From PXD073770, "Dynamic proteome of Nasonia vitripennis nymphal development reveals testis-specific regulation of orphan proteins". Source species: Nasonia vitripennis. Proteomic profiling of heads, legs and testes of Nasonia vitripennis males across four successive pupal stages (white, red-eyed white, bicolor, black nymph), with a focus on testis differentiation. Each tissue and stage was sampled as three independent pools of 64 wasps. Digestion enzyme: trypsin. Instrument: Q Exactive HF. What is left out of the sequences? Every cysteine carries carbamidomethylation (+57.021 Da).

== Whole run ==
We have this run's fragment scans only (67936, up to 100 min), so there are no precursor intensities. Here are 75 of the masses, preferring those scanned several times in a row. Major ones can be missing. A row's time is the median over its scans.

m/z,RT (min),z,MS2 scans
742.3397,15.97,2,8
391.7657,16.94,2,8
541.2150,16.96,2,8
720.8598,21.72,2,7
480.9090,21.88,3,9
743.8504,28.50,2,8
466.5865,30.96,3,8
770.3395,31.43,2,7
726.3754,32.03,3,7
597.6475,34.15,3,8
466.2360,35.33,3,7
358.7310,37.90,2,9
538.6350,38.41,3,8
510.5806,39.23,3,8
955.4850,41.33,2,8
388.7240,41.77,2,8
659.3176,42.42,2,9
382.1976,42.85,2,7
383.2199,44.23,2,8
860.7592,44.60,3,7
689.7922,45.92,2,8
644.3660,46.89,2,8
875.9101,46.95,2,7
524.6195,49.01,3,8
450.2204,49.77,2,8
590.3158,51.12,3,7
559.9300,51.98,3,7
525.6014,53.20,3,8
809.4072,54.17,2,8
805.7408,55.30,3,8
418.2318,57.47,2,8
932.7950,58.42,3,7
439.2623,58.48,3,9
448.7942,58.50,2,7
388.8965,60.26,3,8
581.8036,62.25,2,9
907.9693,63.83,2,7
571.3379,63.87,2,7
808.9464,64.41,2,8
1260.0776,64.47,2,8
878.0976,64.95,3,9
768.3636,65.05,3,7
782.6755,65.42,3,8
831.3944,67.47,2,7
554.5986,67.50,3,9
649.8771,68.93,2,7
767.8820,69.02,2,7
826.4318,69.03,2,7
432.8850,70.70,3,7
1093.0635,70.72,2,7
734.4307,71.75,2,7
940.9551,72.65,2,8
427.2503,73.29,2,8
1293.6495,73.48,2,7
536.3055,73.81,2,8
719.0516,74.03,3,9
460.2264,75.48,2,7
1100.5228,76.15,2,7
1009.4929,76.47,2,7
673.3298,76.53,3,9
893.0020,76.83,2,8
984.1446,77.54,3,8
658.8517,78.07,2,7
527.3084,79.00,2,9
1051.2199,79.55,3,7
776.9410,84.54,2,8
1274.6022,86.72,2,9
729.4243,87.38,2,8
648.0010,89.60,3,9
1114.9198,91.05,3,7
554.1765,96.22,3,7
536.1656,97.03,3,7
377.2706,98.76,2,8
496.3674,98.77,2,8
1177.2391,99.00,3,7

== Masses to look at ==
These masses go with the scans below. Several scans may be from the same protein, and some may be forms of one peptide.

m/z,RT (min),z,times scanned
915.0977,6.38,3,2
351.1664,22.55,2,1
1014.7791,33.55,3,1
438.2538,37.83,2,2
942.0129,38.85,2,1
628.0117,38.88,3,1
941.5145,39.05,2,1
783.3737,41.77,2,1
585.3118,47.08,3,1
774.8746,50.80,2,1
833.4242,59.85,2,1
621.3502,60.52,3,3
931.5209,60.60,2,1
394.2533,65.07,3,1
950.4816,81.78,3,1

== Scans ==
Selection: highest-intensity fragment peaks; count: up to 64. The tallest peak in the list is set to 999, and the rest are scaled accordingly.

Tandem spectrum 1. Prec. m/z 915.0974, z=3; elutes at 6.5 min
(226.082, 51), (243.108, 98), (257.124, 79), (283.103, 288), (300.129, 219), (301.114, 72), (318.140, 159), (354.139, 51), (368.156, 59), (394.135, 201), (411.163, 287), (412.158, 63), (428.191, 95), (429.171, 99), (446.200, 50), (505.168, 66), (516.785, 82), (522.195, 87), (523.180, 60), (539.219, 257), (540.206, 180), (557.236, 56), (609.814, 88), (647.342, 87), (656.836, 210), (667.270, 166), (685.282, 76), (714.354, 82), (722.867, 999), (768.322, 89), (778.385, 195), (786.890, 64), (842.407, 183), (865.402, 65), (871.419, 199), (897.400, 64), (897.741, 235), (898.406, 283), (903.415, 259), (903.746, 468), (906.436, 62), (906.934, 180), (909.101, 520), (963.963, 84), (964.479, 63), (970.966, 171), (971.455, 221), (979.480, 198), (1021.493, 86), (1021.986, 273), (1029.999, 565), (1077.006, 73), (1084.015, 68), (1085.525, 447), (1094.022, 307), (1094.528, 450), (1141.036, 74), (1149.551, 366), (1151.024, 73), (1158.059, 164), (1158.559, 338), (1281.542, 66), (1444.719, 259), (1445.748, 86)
Possible peptides: unassigned

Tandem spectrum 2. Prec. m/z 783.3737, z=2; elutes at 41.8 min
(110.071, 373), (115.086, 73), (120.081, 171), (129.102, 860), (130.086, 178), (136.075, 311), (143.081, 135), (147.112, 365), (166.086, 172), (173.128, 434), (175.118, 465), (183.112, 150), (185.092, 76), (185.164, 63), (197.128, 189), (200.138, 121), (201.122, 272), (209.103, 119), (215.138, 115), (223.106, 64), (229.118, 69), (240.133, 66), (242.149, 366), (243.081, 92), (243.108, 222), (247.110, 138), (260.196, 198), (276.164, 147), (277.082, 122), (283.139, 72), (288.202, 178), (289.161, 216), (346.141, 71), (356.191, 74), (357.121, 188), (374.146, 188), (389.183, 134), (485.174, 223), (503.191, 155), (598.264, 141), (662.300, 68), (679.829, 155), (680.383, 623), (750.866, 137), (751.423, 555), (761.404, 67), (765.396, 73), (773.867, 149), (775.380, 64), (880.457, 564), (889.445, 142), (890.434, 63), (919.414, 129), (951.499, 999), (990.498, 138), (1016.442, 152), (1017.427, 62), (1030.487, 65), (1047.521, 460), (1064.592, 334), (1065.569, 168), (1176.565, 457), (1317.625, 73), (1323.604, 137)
Possible peptides:
1. AAVM(+15.99)EGTEEEEIIK isolated at M+1 (prob. 99%)
Assigned peaks: {"a2": 115.086, "y1-H2O": 129.102, "y1-NH3": 130.086, "b2": 143.081, "y1": 147.112, "b3": 242.149, "y2": 260.196, "b4": 389.183, "y11^2": 662.300, "precursor-H2O^2": 773.867, "y7": 889.445, "y8": 990.498, "y9-NH3": 1030.487, "y9": 1047.521, "y10": 1176.565, "y11": 1323.604}

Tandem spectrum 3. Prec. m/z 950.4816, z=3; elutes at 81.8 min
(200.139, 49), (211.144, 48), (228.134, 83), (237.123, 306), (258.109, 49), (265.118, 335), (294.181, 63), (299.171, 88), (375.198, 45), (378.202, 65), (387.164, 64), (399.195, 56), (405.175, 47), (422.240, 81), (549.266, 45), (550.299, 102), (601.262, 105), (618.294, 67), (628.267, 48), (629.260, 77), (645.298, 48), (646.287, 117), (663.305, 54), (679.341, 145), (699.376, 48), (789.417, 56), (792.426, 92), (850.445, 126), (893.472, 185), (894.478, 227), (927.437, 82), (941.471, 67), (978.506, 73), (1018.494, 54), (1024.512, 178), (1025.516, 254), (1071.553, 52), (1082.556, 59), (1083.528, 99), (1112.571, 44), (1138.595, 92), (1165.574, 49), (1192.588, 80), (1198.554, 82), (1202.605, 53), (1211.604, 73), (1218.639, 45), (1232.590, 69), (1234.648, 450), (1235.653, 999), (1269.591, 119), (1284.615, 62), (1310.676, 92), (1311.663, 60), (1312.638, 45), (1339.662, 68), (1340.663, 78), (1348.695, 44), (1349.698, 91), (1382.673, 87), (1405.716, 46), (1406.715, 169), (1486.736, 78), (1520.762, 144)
Possible peptides: no reliable match
A peptide near this m/z would explain some peaks: TYLNGNPIMTIEQGAFK, 2+, precursor 948.98. Ions: b2 265.118, y2 294.181, b3 378.202, y4 422.240, b5 549.266, y5 550.299, b6 663.305, y6 679.341, y7 792.426, y8 893.472, y9 1024.512, y11 1234.648, y12 1348.695, y13 1405.716

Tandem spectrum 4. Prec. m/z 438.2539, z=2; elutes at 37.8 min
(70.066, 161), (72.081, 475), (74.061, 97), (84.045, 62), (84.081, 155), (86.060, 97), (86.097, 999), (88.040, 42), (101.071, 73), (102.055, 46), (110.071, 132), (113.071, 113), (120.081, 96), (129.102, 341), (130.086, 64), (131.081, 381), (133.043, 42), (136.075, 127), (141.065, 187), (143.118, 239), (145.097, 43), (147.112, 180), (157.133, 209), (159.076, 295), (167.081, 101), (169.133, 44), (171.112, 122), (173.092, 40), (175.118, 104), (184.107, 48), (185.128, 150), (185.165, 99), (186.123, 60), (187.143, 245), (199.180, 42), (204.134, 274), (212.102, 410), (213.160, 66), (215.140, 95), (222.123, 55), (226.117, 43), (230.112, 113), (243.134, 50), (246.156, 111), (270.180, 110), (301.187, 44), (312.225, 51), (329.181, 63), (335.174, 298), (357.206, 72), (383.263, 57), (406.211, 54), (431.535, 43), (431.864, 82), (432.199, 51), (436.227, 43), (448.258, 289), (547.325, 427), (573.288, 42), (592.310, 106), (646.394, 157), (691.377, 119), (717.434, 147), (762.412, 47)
Possible peptides:
1. GTAVVLMGK (prob. 99%)
Assigned peaks: {"imm V": 72.081, "imm T": 74.061, "imm K-NH3": 84.081, "imm L/I": 86.097, "y1-H2O": 129.102, "y1-NH3": 130.086, "a2": 131.081, "b2-H2O": 141.065, "int. AV-CO": 143.118, "int. TA-CO": 145.097, "y1": 147.112, "b2": 159.076, "int. AV": 171.112, "int. TA": 173.092, "int. VL-CO": 185.165, "y2-H2O": 186.123, "y2": 204.134, "b3-H2O": 212.102, "int. VL": 213.160, "b3": 230.112, "int. AVV": 270.180, "a4": 301.187, "int. VVL": 312.225, "b4": 329.181, "y3": 335.174, "int. AVVL": 383.263, "y4": 448.258, "y5": 547.325, "y6": 646.394, "y7": 717.434}

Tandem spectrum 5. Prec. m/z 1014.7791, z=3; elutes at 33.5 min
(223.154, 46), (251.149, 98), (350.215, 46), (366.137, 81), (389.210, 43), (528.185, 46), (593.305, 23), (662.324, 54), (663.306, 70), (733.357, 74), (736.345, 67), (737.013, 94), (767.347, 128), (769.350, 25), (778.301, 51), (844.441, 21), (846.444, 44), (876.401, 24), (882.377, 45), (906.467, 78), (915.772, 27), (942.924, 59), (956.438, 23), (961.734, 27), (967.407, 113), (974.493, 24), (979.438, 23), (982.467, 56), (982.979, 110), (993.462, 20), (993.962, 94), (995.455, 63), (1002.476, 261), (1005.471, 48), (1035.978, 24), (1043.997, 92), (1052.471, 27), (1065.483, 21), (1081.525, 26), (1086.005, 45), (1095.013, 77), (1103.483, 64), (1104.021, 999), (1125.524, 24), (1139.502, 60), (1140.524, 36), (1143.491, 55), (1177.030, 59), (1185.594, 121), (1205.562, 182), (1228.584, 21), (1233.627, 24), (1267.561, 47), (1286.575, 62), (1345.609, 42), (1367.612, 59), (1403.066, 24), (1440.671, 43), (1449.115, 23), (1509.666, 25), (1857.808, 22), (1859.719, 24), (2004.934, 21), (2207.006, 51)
Possible peptides: none found

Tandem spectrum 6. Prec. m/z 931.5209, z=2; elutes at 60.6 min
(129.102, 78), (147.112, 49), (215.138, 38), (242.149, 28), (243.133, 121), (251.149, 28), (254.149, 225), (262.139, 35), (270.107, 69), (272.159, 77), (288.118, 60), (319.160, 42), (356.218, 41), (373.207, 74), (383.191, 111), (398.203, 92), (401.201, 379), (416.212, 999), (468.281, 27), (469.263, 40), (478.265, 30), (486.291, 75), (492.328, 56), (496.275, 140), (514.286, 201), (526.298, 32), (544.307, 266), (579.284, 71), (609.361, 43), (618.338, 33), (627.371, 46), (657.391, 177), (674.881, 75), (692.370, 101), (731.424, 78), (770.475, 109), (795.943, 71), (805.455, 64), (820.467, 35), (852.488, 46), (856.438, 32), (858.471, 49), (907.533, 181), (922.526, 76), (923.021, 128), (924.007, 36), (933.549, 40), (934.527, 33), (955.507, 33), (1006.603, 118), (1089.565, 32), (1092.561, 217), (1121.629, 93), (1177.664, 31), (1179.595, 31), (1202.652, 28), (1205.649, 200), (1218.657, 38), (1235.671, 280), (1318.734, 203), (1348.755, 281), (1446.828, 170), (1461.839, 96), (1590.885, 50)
Possible peptides:
1. GTIEIINDVHILKPGDK (prob. 99%)
Assigned peaks: {"y1-H2O": 129.102, "y1": 147.112, "int. TI": 215.138, "int. IE": 243.133, "int. HI": 251.149, "b3-H2O": 254.149, "y2": 262.139, "int. PGD": 270.107, "b3": 272.159, "y3": 319.160, "int. IEI": 356.218, "a4": 373.207, "b4-H2O": 383.191, "y4-H2O": 398.203, "b4": 401.201, "y4": 416.212, "a5": 486.291, "int. HILK": 492.328, "b5-H2O": 496.275, "b5": 514.286, "y5-H2O": 526.298, "y5": 544.307, "b6-H2O": 609.361, "y11^2": 618.338, "b6": 627.371, "y6": 657.391, "y12^2": 674.881, "y13^2": 731.424, "y7": 770.475, "y14^2": 795.943, "y15^2": 852.488, "b8": 856.438, "b16^2": 858.471, "y8": 907.533, "b9": 955.507, "y9": 1006.603, "b10": 1092.561, "y10": 1121.629, "b11": 1205.649, "y11": 1235.671, "b12": 1318.734, "y12": 1348.755, "b13": 1446.828, "y13": 1461.839, "y14": 1590.885}

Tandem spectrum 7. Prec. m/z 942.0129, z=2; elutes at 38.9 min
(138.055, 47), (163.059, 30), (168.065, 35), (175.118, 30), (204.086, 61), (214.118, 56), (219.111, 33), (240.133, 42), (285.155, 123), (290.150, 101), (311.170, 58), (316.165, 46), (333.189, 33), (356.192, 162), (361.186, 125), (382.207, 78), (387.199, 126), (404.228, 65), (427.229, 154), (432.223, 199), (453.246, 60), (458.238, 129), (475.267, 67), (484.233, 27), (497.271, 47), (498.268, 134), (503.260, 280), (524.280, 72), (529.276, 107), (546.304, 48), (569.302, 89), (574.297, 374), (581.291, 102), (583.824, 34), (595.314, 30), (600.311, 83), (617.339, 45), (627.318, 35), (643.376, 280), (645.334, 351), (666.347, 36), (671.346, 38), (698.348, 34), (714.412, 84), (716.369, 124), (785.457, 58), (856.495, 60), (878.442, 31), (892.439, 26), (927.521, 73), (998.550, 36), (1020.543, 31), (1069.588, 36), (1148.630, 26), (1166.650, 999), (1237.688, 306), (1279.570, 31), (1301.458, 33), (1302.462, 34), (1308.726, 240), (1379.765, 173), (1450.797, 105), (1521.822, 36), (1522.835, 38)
Possible peptides:
1. FAAAAAAAAPAAAAAAPAAEKK isolated at M+1 (prob. 99%)
Assigned peaks: {"int. AAA": 214.118, "b2": 219.111, "int. AAP": 240.133, "int. AAAA": 285.155, "b3": 290.150, "int. AAAP": 311.170, "a4": 333.189, "b4": 361.186, "int. PAAAA": 382.207, "a5": 404.228, "b5": 432.223, "int. PAAAAA": 453.246, "a6": 475.267, "int. PAAEK": 497.271, "b6": 503.260, "a7": 546.304, "b7": 574.297, "y13^2": 583.824, "a8": 617.339, "b8-H2O": 627.318, "y6": 643.376, "b8": 645.334, "y7": 714.412, "b9": 716.369, "y8": 785.457, "y9": 856.495, "y10": 927.521, "y11": 998.550, "y12": 1069.588, "y13-H2O": 1148.630, "y13": 1166.650, "y14": 1237.688, "y15": 1308.726, "y16": 1379.765, "y17": 1450.797, "y18": 1521.822, "y18 iso1": 1522.835}

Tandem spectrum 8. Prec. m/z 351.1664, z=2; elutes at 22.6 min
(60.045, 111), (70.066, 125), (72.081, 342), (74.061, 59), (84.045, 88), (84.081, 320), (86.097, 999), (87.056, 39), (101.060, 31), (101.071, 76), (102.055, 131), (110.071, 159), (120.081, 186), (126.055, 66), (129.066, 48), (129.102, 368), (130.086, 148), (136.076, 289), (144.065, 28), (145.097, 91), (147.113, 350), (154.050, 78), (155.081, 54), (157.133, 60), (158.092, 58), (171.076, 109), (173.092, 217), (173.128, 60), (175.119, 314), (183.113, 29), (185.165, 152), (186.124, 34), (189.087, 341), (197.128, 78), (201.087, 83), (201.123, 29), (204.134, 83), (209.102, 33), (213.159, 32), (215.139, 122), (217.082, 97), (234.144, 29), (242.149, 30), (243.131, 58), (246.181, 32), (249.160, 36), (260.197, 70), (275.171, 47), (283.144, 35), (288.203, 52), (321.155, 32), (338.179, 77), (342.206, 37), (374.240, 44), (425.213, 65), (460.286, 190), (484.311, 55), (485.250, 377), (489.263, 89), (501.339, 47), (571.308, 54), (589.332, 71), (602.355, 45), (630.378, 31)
Possible peptides: unidentified

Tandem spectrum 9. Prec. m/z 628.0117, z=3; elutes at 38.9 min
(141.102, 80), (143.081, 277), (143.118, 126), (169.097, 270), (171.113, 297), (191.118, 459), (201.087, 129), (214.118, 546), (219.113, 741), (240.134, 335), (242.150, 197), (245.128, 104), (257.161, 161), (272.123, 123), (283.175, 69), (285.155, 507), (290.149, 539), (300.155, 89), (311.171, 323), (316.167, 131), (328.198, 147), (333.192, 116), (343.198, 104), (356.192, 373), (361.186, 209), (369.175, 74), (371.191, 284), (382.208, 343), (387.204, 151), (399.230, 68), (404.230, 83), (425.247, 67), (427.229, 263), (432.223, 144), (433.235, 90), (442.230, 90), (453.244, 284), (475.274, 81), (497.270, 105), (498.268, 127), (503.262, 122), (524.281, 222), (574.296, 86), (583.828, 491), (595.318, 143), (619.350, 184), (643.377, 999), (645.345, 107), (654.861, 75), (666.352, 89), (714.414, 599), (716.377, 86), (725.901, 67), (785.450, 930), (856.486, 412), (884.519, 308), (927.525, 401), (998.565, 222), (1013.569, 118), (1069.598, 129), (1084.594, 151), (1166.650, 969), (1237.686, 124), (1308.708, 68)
Possible peptides:
1. FAAAAAAAAPAAAAAAPAAEKK (prob. 99%)
Assigned peaks: {"int. AP-CO": 141.102, "int. AA": 143.081, "int. AP": 169.097, "a2": 191.118, "int. AE": 201.087, "int. AAA": 214.118, "b2": 219.113, "int. AAP": 240.134, "int. AAE": 272.123, "int. AAAA": 285.155, "b3": 290.149, "int. AAAP": 311.171, "a4": 333.192, "b4": 361.186, "int. PAAE": 369.175, "int. PAAAA": 382.208, "a5": 404.230, "b5": 432.223, "int. PAAAAA": 453.244, "int. PAAEK": 497.270, "b6": 503.262, "b7": 574.296, "y13^2": 583.828, "y14^2": 619.350, "y6": 643.377, "y15^2": 654.861, "y7": 714.414, "b9": 716.377, "y17^2": 725.901, "y8": 785.450, "y9": 856.486, "y10": 927.525, "y11": 998.565, "y12": 1069.598, "y13": 1166.650, "y14": 1237.686}

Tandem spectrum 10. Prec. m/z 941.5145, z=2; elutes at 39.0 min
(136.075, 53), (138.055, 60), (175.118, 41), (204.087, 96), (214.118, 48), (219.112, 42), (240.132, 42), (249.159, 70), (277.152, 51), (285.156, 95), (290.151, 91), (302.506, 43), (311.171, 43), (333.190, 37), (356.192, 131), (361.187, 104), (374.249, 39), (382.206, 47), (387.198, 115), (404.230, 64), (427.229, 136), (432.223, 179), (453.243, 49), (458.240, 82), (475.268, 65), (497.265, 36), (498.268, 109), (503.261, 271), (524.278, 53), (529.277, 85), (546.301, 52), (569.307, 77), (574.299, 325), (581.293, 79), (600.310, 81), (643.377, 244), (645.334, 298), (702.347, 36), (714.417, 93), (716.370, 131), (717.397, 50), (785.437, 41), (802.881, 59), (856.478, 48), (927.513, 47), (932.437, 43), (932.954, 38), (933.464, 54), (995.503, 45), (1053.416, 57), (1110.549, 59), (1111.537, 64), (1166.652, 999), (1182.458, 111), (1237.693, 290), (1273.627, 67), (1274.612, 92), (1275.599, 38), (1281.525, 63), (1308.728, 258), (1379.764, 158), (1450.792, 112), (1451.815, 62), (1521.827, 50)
Same neutral mass as scan 9, in a different charge state and at about the same time. The peaks in common include that scan's b7, b9, y6, y7, y9, y10, y13 and y14.
Possible peptides:
1. FAAAAAAAAPAAAAAAPAAEKK (prob. 99%)
Assigned peaks: {"int. AAA": 214.118, "b2": 219.112, "int. AAP": 240.132, "int. AAAA": 285.156, "b3": 290.151, "int. AAAP": 311.171, "a4": 333.190, "b4": 361.187, "int. PAAAA": 382.206, "a5": 404.230, "b5": 432.223, "int. PAAAAA": 453.243, "a6": 475.268, "b6": 503.261, "a7": 546.301, "b7": 574.299, "y6": 643.377, "b8": 645.334, "y7": 714.417, "b9": 716.370, "y17-NH3^2": 717.397, "y9": 856.478, "y10": 927.513, "y13": 1166.652, "y14": 1237.693, "y15": 1308.728, "y16": 1379.764, "y17": 1450.792, "y18": 1521.827}

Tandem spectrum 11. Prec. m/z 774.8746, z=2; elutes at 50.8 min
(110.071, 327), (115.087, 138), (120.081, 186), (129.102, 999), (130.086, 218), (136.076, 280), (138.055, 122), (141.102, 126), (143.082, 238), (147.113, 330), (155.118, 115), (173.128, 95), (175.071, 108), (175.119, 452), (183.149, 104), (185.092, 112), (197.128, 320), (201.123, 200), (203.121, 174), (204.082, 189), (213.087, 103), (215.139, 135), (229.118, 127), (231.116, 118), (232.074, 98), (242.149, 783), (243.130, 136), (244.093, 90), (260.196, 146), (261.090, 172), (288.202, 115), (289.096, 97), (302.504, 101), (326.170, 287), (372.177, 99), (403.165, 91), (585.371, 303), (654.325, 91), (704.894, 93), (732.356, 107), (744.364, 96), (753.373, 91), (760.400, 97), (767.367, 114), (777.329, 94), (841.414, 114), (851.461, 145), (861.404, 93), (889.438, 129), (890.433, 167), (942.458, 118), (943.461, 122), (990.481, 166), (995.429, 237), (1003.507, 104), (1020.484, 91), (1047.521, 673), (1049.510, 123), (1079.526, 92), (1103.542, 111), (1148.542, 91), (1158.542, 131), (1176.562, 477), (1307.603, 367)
Possible peptides:
1. AAVMEGTEEEEIIK (prob. 99%)
Assigned peaks: {"a2": 115.087, "y1-H2O": 129.102, "y1-NH3": 130.086, "b2": 143.082, "y1": 147.113, "b3": 242.149, "y2": 260.196, "int. EEI": 372.177, "y6": 760.400, "y9": 1047.521, "y10-H2O": 1158.542, "y10": 1176.562, "y11": 1307.603}

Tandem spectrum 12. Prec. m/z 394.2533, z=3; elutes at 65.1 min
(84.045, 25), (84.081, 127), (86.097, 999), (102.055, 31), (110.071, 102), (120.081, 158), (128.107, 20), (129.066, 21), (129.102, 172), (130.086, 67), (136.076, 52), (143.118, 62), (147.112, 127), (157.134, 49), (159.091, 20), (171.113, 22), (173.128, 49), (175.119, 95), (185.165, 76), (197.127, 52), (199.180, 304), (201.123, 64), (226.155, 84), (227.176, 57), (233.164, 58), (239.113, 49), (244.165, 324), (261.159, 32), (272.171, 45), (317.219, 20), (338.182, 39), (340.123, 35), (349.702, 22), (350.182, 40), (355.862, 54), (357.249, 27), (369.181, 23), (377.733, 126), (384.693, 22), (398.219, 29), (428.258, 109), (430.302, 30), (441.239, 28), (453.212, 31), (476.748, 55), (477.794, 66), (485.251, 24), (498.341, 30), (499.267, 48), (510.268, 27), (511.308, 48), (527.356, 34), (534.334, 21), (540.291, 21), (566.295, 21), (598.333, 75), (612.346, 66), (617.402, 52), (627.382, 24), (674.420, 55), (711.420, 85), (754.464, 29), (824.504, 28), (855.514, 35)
Possible peptides:
1. LLVTHFLIPK (prob. 99%)
Assigned peaks: {"imm K-NH3": 84.081, "imm L/I": 86.097, "imm H": 110.071, "imm F": 120.081, "y1-H2O": 129.102, "y1-NH3": 130.086, "y1": 147.112, "int. VT-CO": 173.128, "a2": 199.180, "int. VT": 201.123, "y2-H2O": 226.155, "b2": 227.176, "int. FL-CO": 233.164, "int. TH": 239.113, "y2": 244.165, "int. FL": 261.159, "int. VTH": 338.182, "y3": 357.249, "y6^2": 377.733, "int. HFL": 398.219, "y7^2": 428.258, "y8^2": 477.794, "int. VTHF": 485.251, "int. THFL": 499.267, "y9^2": 534.334, "y5": 617.402, "b6": 711.420, "y6": 754.464, "b7": 824.504, "y7": 855.514}

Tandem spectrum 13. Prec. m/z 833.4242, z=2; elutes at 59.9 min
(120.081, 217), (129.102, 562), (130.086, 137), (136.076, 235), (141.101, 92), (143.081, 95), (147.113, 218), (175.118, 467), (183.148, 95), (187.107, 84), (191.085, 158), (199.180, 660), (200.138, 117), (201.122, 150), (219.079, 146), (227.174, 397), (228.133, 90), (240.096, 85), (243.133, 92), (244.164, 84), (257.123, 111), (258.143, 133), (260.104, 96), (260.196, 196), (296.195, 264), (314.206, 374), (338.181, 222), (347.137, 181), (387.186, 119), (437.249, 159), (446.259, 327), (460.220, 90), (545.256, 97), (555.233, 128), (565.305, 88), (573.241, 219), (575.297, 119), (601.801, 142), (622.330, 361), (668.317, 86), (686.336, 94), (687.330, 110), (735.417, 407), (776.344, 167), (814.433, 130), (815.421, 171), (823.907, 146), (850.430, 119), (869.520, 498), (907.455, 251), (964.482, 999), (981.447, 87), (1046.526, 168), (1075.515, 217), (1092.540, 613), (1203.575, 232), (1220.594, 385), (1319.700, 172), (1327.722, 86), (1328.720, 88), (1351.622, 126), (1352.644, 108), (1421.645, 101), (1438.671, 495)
Possible peptides: none found
A peptide near this m/z would explain some peaks: IISMQQGGDLGQVYR, 2+, precursor 832.92. Ions: y1 175.118, b2 227.174, b3 314.206, y2 338.181, y3 437.249, y4 565.305, y5 622.330, y6 735.417, y9 964.482, y10 1092.540, y11 1220.594, y13 1438.671

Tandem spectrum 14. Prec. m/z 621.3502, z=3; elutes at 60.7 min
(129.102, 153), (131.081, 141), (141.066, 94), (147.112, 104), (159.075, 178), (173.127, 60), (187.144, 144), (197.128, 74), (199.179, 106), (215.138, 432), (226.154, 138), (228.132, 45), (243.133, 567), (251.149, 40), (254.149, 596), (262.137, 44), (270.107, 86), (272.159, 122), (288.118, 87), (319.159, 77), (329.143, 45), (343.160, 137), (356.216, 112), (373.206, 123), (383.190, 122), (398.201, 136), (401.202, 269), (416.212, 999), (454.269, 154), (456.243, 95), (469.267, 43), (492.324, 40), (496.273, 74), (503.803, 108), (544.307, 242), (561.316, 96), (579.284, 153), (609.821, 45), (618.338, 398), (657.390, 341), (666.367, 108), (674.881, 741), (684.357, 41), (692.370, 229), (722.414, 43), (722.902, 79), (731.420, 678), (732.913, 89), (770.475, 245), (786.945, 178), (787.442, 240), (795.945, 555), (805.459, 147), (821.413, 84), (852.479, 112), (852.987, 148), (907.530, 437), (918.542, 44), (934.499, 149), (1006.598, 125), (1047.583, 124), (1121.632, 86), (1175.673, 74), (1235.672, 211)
The same neutral mass as scan 6, at another charge and at about the same time. The peaks in common include that scan's y9, y10, y11, y11^2, y12^2, y13^2, y14^2 and y15^2.
Possible peptides:
1. GTIEIINDVHILKPGDK (prob. 99%)
Assigned peaks: {"y1-H2O": 129.102, "a2": 131.081, "b2-H2O": 141.066, "y1": 147.112, "b2": 159.075, "int. TI-CO": 187.144, "int. TI-H2O": 197.128, "int. TI": 215.138, "int. KP": 226.154, "int. IN": 228.132, "int. IE": 243.133, "int. HI": 251.149, "b3-H2O": 254.149, "y2": 262.137, "int. PGD": 270.107, "b3": 272.159, "y3": 319.159, "int. NDV": 329.143, "int. IND": 343.160, "int. IEI": 356.216, "a4": 373.206, "b4-H2O": 383.190, "y4-H2O": 398.201, "b4": 401.202, "y4": 416.212, "y8^2": 454.269, "int. IIND": 456.243, "int. HILK": 492.324, "b5-H2O": 496.273, "y9^2": 503.803, "y5": 544.307, "y10^2": 561.316, "y11-NH3^2": 609.821, "y11^2": 618.338, "y6": 657.390, "y12-NH3^2": 666.367, "y12^2": 674.881, "y13-H2O^2": 722.414, "y13-NH3^2": 722.902, "y13^2": 731.420, "y7": 770.475, "y14^2": 795.945, "y15^2": 852.479, "y15^2 iso1": 852.987, "y8": 907.530, "y9": 1006.598, "y10": 1121.632, "y11": 1235.672}

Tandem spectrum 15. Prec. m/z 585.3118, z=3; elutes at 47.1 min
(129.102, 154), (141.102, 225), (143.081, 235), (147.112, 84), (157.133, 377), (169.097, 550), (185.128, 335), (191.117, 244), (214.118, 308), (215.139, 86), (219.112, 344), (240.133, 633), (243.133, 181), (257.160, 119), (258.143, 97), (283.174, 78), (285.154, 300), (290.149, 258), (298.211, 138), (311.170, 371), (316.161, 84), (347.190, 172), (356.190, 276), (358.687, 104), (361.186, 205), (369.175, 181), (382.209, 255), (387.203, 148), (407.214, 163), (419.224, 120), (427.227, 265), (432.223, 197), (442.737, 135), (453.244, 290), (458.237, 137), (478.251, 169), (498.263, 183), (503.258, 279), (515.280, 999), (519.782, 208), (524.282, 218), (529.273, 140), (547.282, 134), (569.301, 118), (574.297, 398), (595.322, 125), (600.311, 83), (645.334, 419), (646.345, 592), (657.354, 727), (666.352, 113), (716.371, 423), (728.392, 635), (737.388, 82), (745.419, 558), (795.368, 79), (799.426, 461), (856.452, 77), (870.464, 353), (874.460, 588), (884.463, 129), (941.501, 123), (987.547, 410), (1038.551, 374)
Relative to scan 9, this peptide measures about 128.10 Da lighter. The peaks in common include scan 9's b2, b3, b4, b5, b6, b7 and b9. Moved by the same mass: that scan's y6 to 515.280 (y5 here), y8 to 657.354 (y7 here), y9 to 728.392 (y8 here), y10 to 799.426 (y9 here), y11 to 870.464 (y10 here).
Possible peptides:
1. FAAAAAAAAPAAAAAAPAAEK (prob. 99%)
Assigned peaks: {"y1-H2O": 129.102, "int. AP-CO": 141.102, "int. AA": 143.081, "y1": 147.112, "int. AP": 169.097, "a2": 191.117, "int. AAA": 214.118, "b2": 219.112, "int. AAP": 240.133, "y5^2": 258.143, "int. AAAA": 285.154, "b3": 290.149, "int. AAAP": 311.170, "y3": 347.190, "y8-NH3^2": 356.190, "b4": 361.186, "int. PAAE": 369.175, "int. PAAAA": 382.209, "y10-NH3^2": 427.227, "b5": 432.223, "int. PAAAAA": 453.244, "b6": 503.258, "y5": 515.280, "y12^2": 519.782, "b7": 574.297, "b8": 645.334, "y7": 657.354, "b9": 716.371, "y8": 728.392, "y9": 799.426, "y10": 870.464, "b11": 884.463, "y11": 941.501, "y12": 1038.551}

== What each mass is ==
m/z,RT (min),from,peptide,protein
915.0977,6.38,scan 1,unknown,-
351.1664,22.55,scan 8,unknown,-
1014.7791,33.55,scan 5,unknown,-
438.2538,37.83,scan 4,GTAVVLMGK,60S acidic ribosomal protein P0 (A0A7M7QVV3)
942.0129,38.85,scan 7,FAAAAAAAAPAAAAAAPAAEKK isolated at M+1,60S acidic ribosomal protein P0 (A0A7M7QVV3)
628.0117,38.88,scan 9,FAAAAAAAAPAAAAAAPAAEKK,60S acidic ribosomal protein P0 (A0A7M7QVV3)
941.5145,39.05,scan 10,FAAAAAAAAPAAAAAAPAAEKK,60S acidic ribosomal protein P0 (A0A7M7QVV3)
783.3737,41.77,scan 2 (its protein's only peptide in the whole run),AAVM(+15.99)EGTEEEEIIK isolated at M+1,"Cytochrome c oxidase assembly protein COX20, mitochondrial (A0A7M7GAB3) (rests on one peptide)"
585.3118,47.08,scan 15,FAAAAAAAAPAAAAAAPAAEK,60S acidic ribosomal protein P0 (A0A7M7QVV3)
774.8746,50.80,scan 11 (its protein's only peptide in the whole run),AAVMEGTEEEEIIK,"Cytochrome c oxidase assembly protein COX20, mitochondrial (A0A7M7GAB3) (rests on one peptide)"
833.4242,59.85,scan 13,unknown,-
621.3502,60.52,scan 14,GTIEIINDVHILKPGDK,60S acidic ribosomal protein P0 (A0A7M7QVV3)
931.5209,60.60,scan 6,GTIEIINDVHILKPGDK,60S acidic ribosomal protein P0 (A0A7M7QVV3)
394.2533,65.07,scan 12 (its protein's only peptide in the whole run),LLVTHFLIPK,MPN domain-containing protein (A0A7M7J6D4) (rests on one peptide)
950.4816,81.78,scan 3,unknown,-

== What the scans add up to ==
- Scans 4, 6, 7, 9, 10, 14 and 15: 4 peptides of 60S acidic ribosomal protein P0 (100114285, A0A7M7QVV3). These scans cover residues 49-57, 150-166 and 275-296 of its 316 residues.